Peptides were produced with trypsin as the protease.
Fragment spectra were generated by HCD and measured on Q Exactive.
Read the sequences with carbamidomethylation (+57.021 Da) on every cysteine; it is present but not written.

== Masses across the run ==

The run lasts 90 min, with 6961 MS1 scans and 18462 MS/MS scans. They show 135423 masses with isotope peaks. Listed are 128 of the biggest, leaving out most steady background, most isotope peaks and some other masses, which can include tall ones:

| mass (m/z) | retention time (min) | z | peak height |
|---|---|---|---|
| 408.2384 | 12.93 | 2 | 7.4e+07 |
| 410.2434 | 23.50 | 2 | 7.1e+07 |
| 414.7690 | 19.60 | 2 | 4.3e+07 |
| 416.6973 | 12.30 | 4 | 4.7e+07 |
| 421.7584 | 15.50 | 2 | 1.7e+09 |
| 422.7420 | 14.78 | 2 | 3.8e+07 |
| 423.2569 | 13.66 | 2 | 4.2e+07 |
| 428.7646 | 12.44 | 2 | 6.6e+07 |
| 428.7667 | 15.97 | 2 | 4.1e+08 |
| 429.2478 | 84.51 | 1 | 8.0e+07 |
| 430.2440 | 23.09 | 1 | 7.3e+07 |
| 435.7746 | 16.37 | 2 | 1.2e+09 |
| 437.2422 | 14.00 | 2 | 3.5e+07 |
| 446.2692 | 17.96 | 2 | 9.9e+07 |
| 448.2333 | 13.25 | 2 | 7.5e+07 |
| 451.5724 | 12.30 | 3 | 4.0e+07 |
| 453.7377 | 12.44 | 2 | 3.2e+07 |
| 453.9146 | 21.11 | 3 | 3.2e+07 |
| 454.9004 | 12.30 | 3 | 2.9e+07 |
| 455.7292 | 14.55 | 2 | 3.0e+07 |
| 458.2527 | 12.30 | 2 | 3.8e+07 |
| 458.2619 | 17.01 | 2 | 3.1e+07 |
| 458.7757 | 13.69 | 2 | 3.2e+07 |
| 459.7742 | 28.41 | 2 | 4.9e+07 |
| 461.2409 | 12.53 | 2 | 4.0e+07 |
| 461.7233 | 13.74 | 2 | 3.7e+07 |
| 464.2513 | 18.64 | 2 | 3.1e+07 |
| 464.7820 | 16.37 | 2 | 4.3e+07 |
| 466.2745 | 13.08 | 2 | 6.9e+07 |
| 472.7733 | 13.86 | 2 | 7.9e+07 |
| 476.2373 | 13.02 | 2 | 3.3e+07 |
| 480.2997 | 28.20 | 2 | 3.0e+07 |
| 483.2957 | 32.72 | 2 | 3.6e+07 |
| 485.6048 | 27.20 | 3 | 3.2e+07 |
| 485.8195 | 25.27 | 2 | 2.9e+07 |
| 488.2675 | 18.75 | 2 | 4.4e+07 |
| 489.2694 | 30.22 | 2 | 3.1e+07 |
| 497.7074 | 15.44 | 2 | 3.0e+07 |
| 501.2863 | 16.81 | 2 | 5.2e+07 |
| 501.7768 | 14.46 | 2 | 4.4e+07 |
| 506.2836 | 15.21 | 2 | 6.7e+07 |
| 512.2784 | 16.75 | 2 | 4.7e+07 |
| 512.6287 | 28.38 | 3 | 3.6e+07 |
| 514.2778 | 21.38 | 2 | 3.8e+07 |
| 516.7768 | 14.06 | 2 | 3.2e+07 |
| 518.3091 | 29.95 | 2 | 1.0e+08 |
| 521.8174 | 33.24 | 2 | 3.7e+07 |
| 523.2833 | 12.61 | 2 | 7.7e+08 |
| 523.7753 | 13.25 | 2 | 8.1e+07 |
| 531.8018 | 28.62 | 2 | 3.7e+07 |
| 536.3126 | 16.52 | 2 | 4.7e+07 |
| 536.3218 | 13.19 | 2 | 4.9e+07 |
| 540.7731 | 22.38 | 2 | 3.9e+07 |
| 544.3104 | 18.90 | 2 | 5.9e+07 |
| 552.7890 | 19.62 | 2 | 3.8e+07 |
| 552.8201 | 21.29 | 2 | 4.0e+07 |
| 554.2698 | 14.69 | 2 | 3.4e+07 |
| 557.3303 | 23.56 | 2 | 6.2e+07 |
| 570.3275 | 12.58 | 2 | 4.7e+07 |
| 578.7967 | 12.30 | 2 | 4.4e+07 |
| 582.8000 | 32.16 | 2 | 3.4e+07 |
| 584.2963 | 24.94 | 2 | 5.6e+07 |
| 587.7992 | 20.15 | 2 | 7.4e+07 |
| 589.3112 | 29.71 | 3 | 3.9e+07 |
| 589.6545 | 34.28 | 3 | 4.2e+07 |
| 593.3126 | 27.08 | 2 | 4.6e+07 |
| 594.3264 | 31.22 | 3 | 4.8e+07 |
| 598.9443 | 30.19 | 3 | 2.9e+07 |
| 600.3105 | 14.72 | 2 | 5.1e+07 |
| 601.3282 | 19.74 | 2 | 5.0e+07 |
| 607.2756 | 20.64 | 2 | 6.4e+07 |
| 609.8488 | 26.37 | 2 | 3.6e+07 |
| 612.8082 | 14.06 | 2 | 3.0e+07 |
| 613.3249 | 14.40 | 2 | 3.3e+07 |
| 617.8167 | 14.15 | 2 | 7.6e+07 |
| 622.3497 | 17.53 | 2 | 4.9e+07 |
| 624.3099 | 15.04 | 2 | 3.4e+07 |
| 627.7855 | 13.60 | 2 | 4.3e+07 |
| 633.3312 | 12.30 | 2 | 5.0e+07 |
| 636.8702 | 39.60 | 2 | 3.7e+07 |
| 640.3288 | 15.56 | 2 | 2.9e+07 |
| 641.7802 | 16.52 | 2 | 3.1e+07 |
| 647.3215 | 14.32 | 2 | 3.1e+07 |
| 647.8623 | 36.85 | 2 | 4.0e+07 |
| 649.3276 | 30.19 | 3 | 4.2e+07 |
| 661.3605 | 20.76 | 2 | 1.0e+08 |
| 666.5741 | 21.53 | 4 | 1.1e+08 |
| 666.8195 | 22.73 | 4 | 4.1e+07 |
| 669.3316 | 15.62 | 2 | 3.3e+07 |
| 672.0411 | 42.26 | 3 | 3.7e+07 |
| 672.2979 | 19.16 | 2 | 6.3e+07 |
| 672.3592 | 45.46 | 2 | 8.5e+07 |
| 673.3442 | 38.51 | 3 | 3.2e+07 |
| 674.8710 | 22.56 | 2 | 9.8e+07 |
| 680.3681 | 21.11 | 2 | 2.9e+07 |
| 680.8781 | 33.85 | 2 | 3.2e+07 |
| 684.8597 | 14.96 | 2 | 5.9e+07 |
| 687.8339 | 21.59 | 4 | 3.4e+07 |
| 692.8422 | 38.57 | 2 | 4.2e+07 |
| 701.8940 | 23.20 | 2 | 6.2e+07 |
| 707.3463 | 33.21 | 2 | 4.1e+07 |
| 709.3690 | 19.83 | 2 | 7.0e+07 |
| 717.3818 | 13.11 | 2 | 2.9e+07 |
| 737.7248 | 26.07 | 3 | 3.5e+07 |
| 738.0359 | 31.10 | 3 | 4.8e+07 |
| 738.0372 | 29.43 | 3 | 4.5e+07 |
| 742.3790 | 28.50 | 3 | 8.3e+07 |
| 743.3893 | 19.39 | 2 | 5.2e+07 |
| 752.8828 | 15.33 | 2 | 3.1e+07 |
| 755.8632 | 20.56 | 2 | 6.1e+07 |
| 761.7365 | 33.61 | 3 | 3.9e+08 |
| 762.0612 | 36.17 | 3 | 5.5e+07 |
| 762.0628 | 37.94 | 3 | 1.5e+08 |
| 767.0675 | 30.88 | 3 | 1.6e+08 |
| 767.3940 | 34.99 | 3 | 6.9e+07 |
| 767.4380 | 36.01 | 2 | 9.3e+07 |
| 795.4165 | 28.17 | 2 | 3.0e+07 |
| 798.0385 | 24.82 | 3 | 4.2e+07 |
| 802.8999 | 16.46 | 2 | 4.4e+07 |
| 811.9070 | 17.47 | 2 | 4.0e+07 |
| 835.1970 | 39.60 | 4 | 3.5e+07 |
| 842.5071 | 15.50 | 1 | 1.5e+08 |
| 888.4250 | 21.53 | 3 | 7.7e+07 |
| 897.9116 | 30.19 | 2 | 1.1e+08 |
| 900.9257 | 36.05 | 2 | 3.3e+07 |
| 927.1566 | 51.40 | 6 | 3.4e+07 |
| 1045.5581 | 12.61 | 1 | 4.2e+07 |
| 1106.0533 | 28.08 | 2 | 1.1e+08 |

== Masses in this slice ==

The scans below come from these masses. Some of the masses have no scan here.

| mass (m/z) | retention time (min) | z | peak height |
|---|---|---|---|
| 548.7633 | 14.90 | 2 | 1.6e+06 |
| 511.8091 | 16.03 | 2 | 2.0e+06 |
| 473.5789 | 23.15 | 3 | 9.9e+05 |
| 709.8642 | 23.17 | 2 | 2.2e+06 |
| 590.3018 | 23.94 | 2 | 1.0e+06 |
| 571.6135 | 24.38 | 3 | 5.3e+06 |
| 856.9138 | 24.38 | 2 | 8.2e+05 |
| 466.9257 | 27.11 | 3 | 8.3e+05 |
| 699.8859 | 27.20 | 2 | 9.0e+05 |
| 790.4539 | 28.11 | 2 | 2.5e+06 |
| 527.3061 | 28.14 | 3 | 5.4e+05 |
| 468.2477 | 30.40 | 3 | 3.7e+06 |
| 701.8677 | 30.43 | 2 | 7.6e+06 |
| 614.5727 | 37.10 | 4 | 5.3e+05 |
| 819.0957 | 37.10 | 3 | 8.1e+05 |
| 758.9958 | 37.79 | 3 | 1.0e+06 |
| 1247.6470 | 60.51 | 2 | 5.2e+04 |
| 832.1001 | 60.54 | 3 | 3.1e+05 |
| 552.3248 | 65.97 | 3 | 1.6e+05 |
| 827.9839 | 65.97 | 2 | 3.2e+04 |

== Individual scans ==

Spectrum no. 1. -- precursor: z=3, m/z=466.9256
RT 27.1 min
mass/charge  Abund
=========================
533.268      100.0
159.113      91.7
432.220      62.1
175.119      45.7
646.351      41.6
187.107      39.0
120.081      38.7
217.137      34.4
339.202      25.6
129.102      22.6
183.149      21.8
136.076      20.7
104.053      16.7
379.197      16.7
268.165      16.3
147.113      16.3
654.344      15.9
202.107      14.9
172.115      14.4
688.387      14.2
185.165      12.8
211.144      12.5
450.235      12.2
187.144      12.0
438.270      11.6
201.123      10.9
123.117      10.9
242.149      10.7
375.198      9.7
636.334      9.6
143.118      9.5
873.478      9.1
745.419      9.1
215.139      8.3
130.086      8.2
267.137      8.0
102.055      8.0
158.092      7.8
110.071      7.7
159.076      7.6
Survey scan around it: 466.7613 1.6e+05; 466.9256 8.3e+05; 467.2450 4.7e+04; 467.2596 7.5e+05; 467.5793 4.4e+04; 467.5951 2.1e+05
Top hit: SVEPLGAVITGAER [0.99]
Fragment annotation: 175.119 [y1+], 375.198 [y3+], 432.220 [y4+], 533.268 [y5+], 267.137 [y5++], 646.351 [y6+], 745.419 [y7+], 873.478 [y9+], 187.107 [b2+], 654.344 [b7+], 158.092 [y1-NH3+], 636.334 [b7-H2O+], 159.113 [a2+], 159.076 [int(TG)], 183.149 [int(PL-CO)], 187.144 [int(IT-CO)], 211.144 [int(PL)], 215.139 [int(IT)], 242.149 [int(LGA)], 268.165 [int(PLG)], 339.202 [int(PLGA)], 438.270 [int(PLGAV)], 102.055 [imm. E]

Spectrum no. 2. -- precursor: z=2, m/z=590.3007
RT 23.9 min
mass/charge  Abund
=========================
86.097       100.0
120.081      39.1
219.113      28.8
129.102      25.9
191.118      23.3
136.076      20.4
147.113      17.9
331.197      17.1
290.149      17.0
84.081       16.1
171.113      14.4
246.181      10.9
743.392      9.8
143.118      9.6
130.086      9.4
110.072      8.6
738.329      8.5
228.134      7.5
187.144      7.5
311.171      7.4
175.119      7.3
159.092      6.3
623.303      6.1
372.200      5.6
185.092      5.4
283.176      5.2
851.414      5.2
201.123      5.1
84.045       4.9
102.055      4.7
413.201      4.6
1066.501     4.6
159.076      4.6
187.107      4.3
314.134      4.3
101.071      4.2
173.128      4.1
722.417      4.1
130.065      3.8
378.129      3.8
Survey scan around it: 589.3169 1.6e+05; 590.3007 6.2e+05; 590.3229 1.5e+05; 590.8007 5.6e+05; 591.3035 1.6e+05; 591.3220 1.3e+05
Top hit: LGGTIDFDDVK [0.99]
Fragment annotation: 147.113 [y1+], 246.181 [y2+], 623.303 [y5+], 738.329 [y6+], 851.414 [y7+], 1066.501 [y10+], 171.113 [b2+], 228.134 [b3+], 129.102 [y1-H2O+], 130.086 [y1-NH3+], 311.171 [b4-H2O+], 143.118 [a2+], 159.076 [int(GT)], 378.129 [int(DFD)], 84.081 [imm. K-NH3], 86.097 [imm. L/I], 120.081 [imm. F]

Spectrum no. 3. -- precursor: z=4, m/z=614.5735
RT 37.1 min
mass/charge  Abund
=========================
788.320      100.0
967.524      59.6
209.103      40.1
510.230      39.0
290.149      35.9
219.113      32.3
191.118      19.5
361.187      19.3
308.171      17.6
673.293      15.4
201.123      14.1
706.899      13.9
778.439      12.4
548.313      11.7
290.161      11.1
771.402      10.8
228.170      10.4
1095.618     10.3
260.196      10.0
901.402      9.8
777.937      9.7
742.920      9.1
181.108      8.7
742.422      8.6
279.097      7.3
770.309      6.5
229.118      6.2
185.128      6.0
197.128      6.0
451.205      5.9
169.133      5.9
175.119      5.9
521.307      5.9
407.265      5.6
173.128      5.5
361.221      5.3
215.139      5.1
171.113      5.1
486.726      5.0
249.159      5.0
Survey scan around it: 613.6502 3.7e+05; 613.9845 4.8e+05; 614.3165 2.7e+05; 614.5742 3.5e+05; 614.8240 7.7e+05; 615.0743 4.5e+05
Top hit: HAVSDYDIAAFAVKPVSYNFLK [0.99]
Fragment annotation: 260.196 [y2+], 407.265 [y3+], 521.307 [y4+], 771.402 [y6+], 967.524 [y8+], 1095.618 [y9+], 548.313 [y9++], 706.899 [y12++], 742.422 [y13++], 777.937 [y14++], 209.103 [b2+], 308.171 [b3+], 510.230 [b5+], 673.293 [b6+], 788.320 [b7+], 901.402 [b8+], 451.205 [b8++], 486.726 [b9++], 290.161 [b3-H2O+], 770.309 [b7-H2O+], 181.108 [a2+], 169.133 [int(PV-CO)], 171.113 [int(AV)], 185.128 [int(IA)], 191.118 [int(AF-CO)], 197.128 [int(PV)], 201.123 [int(DI-CO)], 219.113 [int(AF)], 228.170 [int(VK)], 229.118 [int(DI)], 279.097 [int(DY)], 290.149 [int(AAF)], 361.187 [int(AAFA)], 742.920 [y13++ M+1], 778.439 [y14++ M+1]

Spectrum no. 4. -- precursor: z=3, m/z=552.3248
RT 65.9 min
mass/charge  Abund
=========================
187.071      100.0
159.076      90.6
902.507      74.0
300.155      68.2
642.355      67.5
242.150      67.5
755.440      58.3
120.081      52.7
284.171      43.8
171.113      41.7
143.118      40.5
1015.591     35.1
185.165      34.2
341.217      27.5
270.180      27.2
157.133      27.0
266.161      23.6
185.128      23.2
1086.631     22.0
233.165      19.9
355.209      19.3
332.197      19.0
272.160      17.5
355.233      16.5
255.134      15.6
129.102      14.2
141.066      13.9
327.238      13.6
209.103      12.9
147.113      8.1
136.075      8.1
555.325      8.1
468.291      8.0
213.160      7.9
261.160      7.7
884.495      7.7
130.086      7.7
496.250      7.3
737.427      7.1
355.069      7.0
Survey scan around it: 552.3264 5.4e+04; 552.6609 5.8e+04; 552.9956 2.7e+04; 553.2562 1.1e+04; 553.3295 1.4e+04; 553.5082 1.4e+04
Top hit: DALVGIALFLSSLAHK [0.99]
Fragment annotation: 147.113 [y1+], 284.171 [y2+], 355.209 [y3+], 468.291 [y4+], 555.325 [y5+], 642.355 [y6+], 755.440 [y7+], 902.507 [y8+], 1015.591 [y9+], 1086.631 [y10+], 187.071 [b2+], 300.155 [b3+], 129.102 [y1-H2O+], 130.086 [y1-NH3+], 266.161 [y2-H2O+], 737.427 [y7-H2O+], 884.495 [y8-H2O+], 159.076 [a2+], 272.160 [a3+], 143.118 [int(GI-CO)], 157.133 [int(AL-CO)], 171.113 [int(GI)], 185.128 [int(AL)], 185.165 [int(LV-CO)], 209.103 [int(AH)], 213.160 [int(LV)], 233.165 [int(LF-CO)], 242.150 [int(GIA)], 261.160 [int(LF)], 270.180 [int(LVG)], 332.197 [int(ALF)], 341.217 [int(ALVG)], 355.233 [int(GIAL)], 120.081 [imm. F]

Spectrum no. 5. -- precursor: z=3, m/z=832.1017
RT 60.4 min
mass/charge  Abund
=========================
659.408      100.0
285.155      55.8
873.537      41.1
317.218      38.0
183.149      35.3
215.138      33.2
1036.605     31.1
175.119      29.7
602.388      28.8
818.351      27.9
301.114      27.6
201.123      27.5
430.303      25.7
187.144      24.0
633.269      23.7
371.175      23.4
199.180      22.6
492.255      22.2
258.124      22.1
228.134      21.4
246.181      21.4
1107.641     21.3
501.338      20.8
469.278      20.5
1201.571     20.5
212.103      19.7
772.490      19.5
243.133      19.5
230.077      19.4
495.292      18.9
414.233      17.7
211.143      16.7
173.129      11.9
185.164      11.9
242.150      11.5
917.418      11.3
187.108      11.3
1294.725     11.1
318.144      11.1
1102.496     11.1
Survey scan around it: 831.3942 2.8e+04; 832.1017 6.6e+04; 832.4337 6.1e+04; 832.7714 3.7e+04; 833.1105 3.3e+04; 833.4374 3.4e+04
Top hit: GVQPICFDNAVWAYTLGTAIAVK [0.99]
Fragment annotation: 246.181 [y2+], 317.218 [y3+], 430.303 [y4+], 501.338 [y5+], 602.388 [y6+], 659.408 [y7+], 772.490 [y8+], 873.537 [y9+], 1036.605 [y10+], 1107.641 [y11+], 285.155 [b3+], 495.292 [b5+], 917.418 [b8+], 1102.496 [b10+], 1201.571 [b11+], 183.149 [int(PI-CO)], 187.144 [int(TL-CO)], 211.143 [int(PI)], 215.138 [int(TL)], 228.134 [int(VQ)], 230.077 [int(DN)], 258.124 [int(WA)], 301.114 [int(DNA)], 371.175 [int(PIC)], 633.269 [int(PICFD)]

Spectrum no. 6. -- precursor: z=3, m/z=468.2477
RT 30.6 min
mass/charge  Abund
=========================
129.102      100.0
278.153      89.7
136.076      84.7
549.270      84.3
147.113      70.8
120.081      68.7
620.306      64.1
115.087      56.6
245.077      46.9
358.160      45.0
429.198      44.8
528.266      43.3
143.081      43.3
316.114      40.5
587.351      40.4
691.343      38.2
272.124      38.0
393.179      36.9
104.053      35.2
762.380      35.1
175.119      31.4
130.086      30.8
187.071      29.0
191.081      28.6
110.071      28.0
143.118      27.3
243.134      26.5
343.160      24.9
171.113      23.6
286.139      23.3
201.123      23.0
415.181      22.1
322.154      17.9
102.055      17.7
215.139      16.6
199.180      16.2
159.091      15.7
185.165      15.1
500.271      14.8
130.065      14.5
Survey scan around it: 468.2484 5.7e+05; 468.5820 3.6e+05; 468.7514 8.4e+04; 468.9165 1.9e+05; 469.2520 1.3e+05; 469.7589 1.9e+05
Top hit: VADELIAAAGVDMK [0.99]
Fragment annotation: 147.113 [y1+], 278.153 [y2+], 393.179 [y3+], 549.270 [y5+], 620.306 [y6+], 691.343 [y7+], 762.380 [y8+], 171.113 [b2+], 286.139 [b3+], 415.181 [b4+], 528.266 [b5+], 129.102 [y1-H2O+], 130.086 [y1-NH3+], 143.118 [a2+], 500.271 [a5+], 115.087 [int(AA-CO)], 143.081 [int(AA)], 187.071 [int(AD)], 215.139 [int(EL-CO)], 243.134 [int(EL)], 245.077 [int(DE)], 272.124 [int(GVD)], 316.114 [int(ADE)], 343.160 [int(AGVD)], 358.160 [int(DEL)], 429.198 [int(ADEL)], 102.055 [imm. E], 104.053 [imm. M]

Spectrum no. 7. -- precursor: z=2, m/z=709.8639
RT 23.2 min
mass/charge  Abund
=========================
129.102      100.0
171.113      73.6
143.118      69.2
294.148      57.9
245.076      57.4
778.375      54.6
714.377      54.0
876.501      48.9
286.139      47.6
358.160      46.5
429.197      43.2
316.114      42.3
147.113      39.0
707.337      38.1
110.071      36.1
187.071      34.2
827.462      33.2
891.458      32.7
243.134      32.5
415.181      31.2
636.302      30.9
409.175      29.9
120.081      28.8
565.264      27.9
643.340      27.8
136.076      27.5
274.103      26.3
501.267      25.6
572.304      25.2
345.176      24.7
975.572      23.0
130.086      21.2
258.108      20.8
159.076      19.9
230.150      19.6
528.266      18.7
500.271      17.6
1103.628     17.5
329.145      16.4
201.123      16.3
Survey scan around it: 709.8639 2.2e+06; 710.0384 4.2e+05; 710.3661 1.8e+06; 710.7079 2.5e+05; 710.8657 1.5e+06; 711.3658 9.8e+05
Compared with scan 6, the neutral mass is about 15.99 Da heavier. The peaks in common include scan 6's b2+, b3+, b4+, b5+ and y1+. Moved by the same mass: that scan's y2+ to 294.148, y3+ to 409.175, y5+ to 565.264, y6+ to 636.302, y7+ to 707.337.
Top hit: VADELIAAAGVDM[+15.9949]K [0.99]
Fragment annotation: 147.113 [y1+], 294.148 [y2+], 409.175 [y3+], 565.264 [y5+], 636.302 [y6+], 707.337 [y7+], 778.375 [y8+], 891.458 [y9+], 171.113 [b2+], 286.139 [b3+], 415.181 [b4+], 528.266 [b5+], 129.102 [y1-H2O+], 130.086 [y1-NH3+], 230.150 [y2-CH4SO+], 345.176 [y3-CH4SO+], 501.267 [y5-CH4SO+], 572.304 [y6-CH4SO+], 643.340 [y7-CH4SO+], 714.377 [y8-CH4SO+], 827.462 [y9-CH4SO+], 143.118 [a2+], 500.271 [a5+], 316.114 [int(ADE)], 358.160 [int(DEL)], 429.197 [int(ADEL)]

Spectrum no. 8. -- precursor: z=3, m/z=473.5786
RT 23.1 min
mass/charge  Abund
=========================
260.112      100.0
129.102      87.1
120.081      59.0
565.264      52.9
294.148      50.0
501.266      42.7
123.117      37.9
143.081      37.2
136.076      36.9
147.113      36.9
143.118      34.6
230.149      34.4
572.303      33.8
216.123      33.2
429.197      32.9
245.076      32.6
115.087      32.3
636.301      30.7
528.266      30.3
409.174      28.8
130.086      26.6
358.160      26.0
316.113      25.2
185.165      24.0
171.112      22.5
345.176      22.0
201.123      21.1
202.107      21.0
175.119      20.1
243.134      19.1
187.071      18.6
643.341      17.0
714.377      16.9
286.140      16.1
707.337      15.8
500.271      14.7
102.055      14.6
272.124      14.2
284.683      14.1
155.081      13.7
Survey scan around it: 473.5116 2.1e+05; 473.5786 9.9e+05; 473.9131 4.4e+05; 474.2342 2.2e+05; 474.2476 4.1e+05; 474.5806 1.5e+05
The same neutral mass as scan 7, at another charge and at about the same time. Recurring here: that scan's b3+, b5+, y1+, y2+, y3+, y5+, y6+ and y7+.
Top hit: VADELIAAAGVDM[+15.9949]K [0.99]
Fragment annotation: 147.113 [y1+], 294.148 [y2+], 409.174 [y3+], 565.264 [y5+], 636.301 [y6+], 707.337 [y7+], 171.112 [b2+], 286.140 [b3+], 528.266 [b5+], 129.102 [y1-H2O+], 130.086 [y1-NH3+], 230.149 [y2-CH4SO+], 345.176 [y3-CH4SO+], 501.266 [y5-CH4SO+], 572.303 [y6-CH4SO+], 643.341 [y7-CH4SO+], 714.377 [y8-CH4SO+], 143.118 [a2+], 500.271 [a5+], 272.124 [int(GVD)], 316.113 [int(ADE)], 358.160 [int(DEL)], 429.197 [int(ADEL)], 102.055 [imm. E]

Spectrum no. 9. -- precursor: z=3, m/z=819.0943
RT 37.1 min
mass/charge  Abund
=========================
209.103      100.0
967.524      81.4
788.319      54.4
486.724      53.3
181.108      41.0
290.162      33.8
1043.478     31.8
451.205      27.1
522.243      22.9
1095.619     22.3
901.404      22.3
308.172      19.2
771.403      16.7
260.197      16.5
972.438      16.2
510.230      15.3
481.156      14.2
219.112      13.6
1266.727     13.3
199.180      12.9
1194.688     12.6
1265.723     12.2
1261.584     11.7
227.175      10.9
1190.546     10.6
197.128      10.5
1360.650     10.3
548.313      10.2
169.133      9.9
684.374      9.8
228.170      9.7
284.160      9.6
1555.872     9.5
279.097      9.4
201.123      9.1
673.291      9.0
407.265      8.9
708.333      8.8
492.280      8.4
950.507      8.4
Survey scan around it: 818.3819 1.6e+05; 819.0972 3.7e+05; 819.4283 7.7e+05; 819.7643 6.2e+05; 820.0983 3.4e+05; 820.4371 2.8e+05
The same neutral mass as scan 3, in a different charge state and at about the same time. Shared peaks include that scan's b8++, b9++, y2+, y3+, y6+, y8+, y9+ and y9++.
Top hit: HAVSDYDIAAFAVKPVSYNFLK [0.99]
Fragment annotation: 260.197 [y2+], 407.265 [y3+], 684.374 [y5+], 771.403 [y6+], 967.524 [y8+], 1095.619 [y9+], 548.313 [y9++], 1194.688 [y10+], 1265.723 [y11+], 209.103 [b2+], 308.172 [b3+], 510.230 [b5+], 673.291 [b6+], 788.319 [b7+], 901.404 [b8+], 451.205 [b8++], 972.438 [b9+], 486.724 [b9++], 1043.478 [b10+], 522.243 [b10++], 1190.546 [b11+], 1261.584 [b12+], 1360.650 [b13+], 290.162 [b3-H2O+], 181.108 [a2+], 169.133 [int(PV-CO)], 197.128 [int(PV)], 219.112 [int(AF)], 228.170 [int(VK)], 279.097 [int(DY)], 284.160 [int(PVS)], 481.156 [int(SDYD)], 708.333 [int(PVSYNF)], 1266.727 [y11+ M+1]

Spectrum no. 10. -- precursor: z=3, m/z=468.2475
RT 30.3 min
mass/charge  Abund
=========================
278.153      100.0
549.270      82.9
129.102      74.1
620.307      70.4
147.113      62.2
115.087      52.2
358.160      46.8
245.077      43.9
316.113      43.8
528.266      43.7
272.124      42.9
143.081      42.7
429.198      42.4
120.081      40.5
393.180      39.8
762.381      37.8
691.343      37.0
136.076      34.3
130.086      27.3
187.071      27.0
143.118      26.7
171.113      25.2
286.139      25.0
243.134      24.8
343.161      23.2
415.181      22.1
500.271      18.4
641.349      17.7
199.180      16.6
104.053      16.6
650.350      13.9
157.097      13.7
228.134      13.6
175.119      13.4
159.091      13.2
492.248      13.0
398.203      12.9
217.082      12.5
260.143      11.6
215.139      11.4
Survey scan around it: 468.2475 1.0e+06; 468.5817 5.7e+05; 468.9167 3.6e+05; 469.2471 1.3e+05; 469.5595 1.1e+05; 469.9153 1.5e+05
The same precursor as scan 6 and at about the same time. The peaks in common include that scan's b5+, y1+, y2+, y3+, y5+, y6+, y7+ and y8+.
Top hit: VADELIAAAGVDMK [0.99]
Fragment annotation: 147.113 [y1+], 278.153 [y2+], 393.180 [y3+], 492.248 [y4+], 549.270 [y5+], 620.307 [y6+], 691.343 [y7+], 762.381 [y8+], 171.113 [b2+], 286.139 [b3+], 415.181 [b4+], 528.266 [b5+], 641.349 [b6+], 129.102 [y1-H2O+], 130.086 [y1-NH3+], 260.143 [y2-H2O+], 143.118 [a2+], 500.271 [a5+], 115.087 [int(AA-CO)], 143.081 [int(AA)], 157.097 [int(GV)], 187.071 [int(AD)], 215.139 [int(EL-CO)], 217.082 [int(DE-CO)], 228.134 [int(AGV)], 243.134 [int(EL)], 245.077 [int(DE)], 272.124 [int(GVD)], 316.113 [int(ADE)], 343.161 [int(AGVD)], 358.160 [int(DEL)], 429.198 [int(ADEL)], 104.053 [imm. M]

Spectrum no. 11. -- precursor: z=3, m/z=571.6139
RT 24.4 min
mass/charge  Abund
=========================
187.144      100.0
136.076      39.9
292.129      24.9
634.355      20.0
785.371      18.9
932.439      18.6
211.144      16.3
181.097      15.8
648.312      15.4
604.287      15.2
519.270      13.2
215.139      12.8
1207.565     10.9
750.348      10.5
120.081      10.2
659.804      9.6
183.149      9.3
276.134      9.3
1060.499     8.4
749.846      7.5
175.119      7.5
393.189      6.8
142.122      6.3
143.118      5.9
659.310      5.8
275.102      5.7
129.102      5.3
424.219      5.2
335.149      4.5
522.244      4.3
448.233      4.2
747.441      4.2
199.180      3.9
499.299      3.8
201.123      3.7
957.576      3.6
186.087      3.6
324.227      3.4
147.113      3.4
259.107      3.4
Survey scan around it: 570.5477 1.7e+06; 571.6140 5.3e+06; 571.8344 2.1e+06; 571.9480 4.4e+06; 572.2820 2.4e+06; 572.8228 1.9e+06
Top hit: TIYQFQFHEALCR [0.99]
Fragment annotation: 175.119 [y1+], 335.149 [y2+], 448.233 [y3+], 519.270 [y4+], 648.312 [y5+], 785.371 [y6+], 393.189 [y6++], 932.439 [y7+], 1060.499 [y8+], 1207.565 [y9+], 604.287 [y9++], 749.846 [y11++], 215.139 [b2+], 522.244 [y8-NH3++], 659.310 [y10-H2O++], 659.804 [y10-NH3++], 187.144 [a2+], 276.134 [int(QF)], 292.129 [int(YQ)], 120.081 [imm. F], 136.076 [imm. Y], 750.348 [y11++ M+1]

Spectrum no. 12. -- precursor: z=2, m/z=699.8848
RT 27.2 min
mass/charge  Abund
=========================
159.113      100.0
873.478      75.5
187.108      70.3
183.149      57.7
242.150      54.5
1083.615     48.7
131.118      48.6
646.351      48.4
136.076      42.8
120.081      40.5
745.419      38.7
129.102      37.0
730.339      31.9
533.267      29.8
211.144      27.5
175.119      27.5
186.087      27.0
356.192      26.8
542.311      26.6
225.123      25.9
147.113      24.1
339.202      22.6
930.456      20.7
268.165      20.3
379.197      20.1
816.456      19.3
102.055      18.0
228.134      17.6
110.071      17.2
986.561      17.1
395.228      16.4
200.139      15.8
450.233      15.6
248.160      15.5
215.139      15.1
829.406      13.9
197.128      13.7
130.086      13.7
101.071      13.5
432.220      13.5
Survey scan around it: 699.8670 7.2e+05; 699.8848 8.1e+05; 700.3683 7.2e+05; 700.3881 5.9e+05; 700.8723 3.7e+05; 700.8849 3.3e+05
The same neutral mass as scan 1, in a different charge state and at about the same time. Shared peaks include that scan's b2+, y1+, y4+, y5+, y6+, y7+ and y9+.
Top hit: SVEPLGAVITGAER [0.99]
Fragment annotation: 175.119 [y1+], 432.220 [y4+], 533.267 [y5+], 646.351 [y6+], 745.419 [y7+], 816.456 [y8+], 873.478 [y9+], 986.561 [y10+], 1083.615 [y11+], 542.311 [y11++], 187.108 [b2+], 159.113 [a2+], 183.149 [int(PL-CO)], 197.128 [int(IT-H2O)], 211.144 [int(PL)], 215.139 [int(IT)], 228.134 [int(GAV)], 268.165 [int(PLG)], 339.202 [int(PLGA)], 102.055 [imm. E]
Likely also present: LQNLTVGYDFTK, charge 2, m/z 699.87; its peaks: 147.113 [y1+], 242.150 [b2+], 248.160 [y2+], 356.192 [b3+], 395.228 [y3+], 730.339 [y6+], 829.406 [y7+], 930.456 [y8+]

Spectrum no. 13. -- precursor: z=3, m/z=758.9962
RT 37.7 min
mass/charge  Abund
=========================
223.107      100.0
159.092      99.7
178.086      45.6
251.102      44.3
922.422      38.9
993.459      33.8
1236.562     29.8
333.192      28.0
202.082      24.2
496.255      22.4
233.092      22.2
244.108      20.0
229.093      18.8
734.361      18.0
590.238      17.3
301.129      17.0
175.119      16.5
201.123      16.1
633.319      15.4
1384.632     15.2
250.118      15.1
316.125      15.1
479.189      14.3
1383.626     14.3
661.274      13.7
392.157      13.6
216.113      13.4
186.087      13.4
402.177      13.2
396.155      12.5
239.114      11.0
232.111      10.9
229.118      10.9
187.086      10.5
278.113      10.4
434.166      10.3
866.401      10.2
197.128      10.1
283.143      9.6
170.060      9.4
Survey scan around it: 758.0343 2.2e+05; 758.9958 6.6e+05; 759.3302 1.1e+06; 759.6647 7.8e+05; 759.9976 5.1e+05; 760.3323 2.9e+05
Top hit: YSYSNNYFGWAGMTHYWK [0.99]
Fragment annotation: 333.192 [y2+], 496.255 [y3+], 633.319 [y4+], 734.361 [y5+], 922.422 [y7+], 993.459 [y8+], 1236.562 [y10+], 1383.626 [y11+], 251.102 [b2+], 233.092 [b2-H2O+], 396.155 [b3-H2O+], 223.107 [a2+], 202.082 [int(SN)], 216.113 [int(GW-CO)], 229.093 [int(NN)], 239.114 [int(TH)], 244.108 [int(GW)], 250.118 [int(NY-CO)], 278.113 [int(NY)], 301.129 [int(HY)], 316.125 [int(SNN)], 392.157 [int(NNY)], 402.177 [int(THY)], 479.189 [int(YSNN)], 159.092 [imm. W], 1384.632 [y11+ M+1]

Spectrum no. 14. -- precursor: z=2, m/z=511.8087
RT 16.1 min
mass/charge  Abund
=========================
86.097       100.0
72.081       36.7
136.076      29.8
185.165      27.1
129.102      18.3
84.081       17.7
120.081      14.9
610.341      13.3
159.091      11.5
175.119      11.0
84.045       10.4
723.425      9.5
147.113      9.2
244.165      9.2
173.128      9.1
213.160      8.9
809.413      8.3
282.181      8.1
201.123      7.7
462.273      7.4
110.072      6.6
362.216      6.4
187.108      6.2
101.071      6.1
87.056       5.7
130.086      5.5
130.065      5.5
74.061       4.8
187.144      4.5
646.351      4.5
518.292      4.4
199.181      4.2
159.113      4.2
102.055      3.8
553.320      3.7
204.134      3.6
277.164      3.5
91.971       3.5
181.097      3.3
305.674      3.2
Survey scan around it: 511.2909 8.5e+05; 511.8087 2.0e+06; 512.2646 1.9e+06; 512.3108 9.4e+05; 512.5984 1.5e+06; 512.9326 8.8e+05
Top hit: VSILGHLQR [0.99]
Fragment annotation: 175.119 [y1+], 553.320 [y4+], 277.164 [y4++], 610.341 [y5+], 305.674 [y5++], 723.425 [y6+], 362.216 [y6++], 462.273 [y8++], 187.108 [b2+], 282.181 [b3-H2O+], 159.113 [a2+], 173.128 [int(SI-CO)], 201.123 [int(SI)], 72.081 [imm. V], 84.045 [imm. Q-NH3], 86.097 [imm. L/I], 101.071 [imm. Q], 110.072 [imm. H]

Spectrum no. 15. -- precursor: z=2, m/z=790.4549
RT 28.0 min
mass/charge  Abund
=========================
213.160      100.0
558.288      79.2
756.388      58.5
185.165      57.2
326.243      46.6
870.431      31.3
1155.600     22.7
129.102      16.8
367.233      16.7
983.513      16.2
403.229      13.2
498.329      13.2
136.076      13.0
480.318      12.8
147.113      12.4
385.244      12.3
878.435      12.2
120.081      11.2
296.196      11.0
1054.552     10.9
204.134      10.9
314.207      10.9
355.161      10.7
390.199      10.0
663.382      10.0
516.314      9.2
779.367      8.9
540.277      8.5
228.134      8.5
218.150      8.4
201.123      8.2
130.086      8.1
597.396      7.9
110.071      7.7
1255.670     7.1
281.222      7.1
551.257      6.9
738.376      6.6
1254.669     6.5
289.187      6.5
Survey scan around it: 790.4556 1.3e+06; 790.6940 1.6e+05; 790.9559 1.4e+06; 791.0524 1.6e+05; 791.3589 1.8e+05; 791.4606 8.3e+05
Top hit: LVLVTAINPTPAGEGK [0.99]
Fragment annotation: 147.113 [y1+], 204.134 [y2+], 390.199 [y4+], 558.288 [y6+], 756.388 [y8+], 870.431 [y9+], 983.513 [y10+], 1054.552 [y11+], 1155.600 [y12+], 1254.669 [y13+], 213.160 [b2+], 326.243 [b3+], 597.396 [b6+], 129.102 [y1-H2O+], 130.086 [y1-NH3+], 540.277 [y6-H2O+], 738.376 [y8-H2O+], 185.165 [a2+], 201.123 [int(VT)], 228.134 [int(IN)], 296.196 [int(LVT-H2O)], 314.207 [int(LVT)], 355.161 [int(PAGE)], 385.244 [int(LVTA)], 1255.670 [y13+ M+1]

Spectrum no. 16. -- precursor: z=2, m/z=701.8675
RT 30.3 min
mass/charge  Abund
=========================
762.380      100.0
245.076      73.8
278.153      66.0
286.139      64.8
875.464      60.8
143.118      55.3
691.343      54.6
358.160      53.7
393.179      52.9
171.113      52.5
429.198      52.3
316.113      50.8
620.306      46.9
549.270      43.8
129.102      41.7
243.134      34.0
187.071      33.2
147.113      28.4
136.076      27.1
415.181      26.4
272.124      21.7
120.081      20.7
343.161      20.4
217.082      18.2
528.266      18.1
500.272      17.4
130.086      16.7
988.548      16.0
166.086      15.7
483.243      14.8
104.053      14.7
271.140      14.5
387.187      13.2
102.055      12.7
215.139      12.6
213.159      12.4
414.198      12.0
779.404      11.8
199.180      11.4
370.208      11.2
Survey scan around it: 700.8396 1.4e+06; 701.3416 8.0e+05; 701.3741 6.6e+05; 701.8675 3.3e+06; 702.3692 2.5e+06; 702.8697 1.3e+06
The same neutral mass as scan 10, at another charge and at about the same time. Recurring here: that scan's b5+, y1+, y2+, y3+, y5+, y6+, y7+ and y8+.
Top hit: VADELIAAAGVDMK [0.99]
Fragment annotation: 147.113 [y1+], 278.153 [y2+], 393.179 [y3+], 549.270 [y5+], 620.306 [y6+], 691.343 [y7+], 762.380 [y8+], 875.464 [y9+], 988.548 [y10+], 171.113 [b2+], 286.139 [b3+], 415.181 [b4+], 528.266 [b5+], 129.102 [y1-H2O+], 130.086 [y1-NH3+], 143.118 [a2+], 387.187 [a4+], 500.272 [a5+], 187.071 [int(AD)], 215.139 [int(EL-CO)], 217.082 [int(DE-CO)], 243.134 [int(EL)], 245.076 [int(DE)], 271.140 [int(AAAG)], 272.124 [int(GVD)], 316.113 [int(ADE)], 343.161 [int(AGVD)], 358.160 [int(DEL)], 429.198 [int(ADEL)], 102.055 [imm. E], 104.053 [imm. M]

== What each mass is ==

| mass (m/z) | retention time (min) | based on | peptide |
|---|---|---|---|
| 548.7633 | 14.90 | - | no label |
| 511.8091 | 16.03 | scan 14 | VSILGHLQR |
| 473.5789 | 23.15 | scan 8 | VADELIAAAGVDM[+15.9949]K |
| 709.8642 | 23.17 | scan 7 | VADELIAAAGVDM[+15.9949]K |
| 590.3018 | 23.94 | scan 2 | LGGTIDFDDVK |
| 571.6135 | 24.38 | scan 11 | TIYQFQFHEALCR |
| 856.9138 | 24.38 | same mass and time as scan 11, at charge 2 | TIYQFQFHEALCR |
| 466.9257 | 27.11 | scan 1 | SVEPLGAVITGAER |
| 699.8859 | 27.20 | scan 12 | SVEPLGAVITGAER |
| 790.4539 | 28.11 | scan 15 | LVLVTAINPTPAGEGK |
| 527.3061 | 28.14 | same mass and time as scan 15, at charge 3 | LVLVTAINPTPAGEGK |
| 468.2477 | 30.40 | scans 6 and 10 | VADELIAAAGVDMK |
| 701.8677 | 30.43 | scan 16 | VADELIAAAGVDMK |
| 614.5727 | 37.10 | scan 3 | HAVSDYDIAAFAVKPVSYNFLK |
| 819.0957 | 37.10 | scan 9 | HAVSDYDIAAFAVKPVSYNFLK |
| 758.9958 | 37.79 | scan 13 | YSYSNNYFGWAGMTHYWK |
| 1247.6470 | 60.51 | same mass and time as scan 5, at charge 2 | GVQPICFDNAVWAYTLGTAIAVK |
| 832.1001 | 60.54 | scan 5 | GVQPICFDNAVWAYTLGTAIAVK |
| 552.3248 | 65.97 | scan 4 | DALVGIALFLSSLAHK |
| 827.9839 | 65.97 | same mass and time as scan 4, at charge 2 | DALVGIALFLSSLAHK |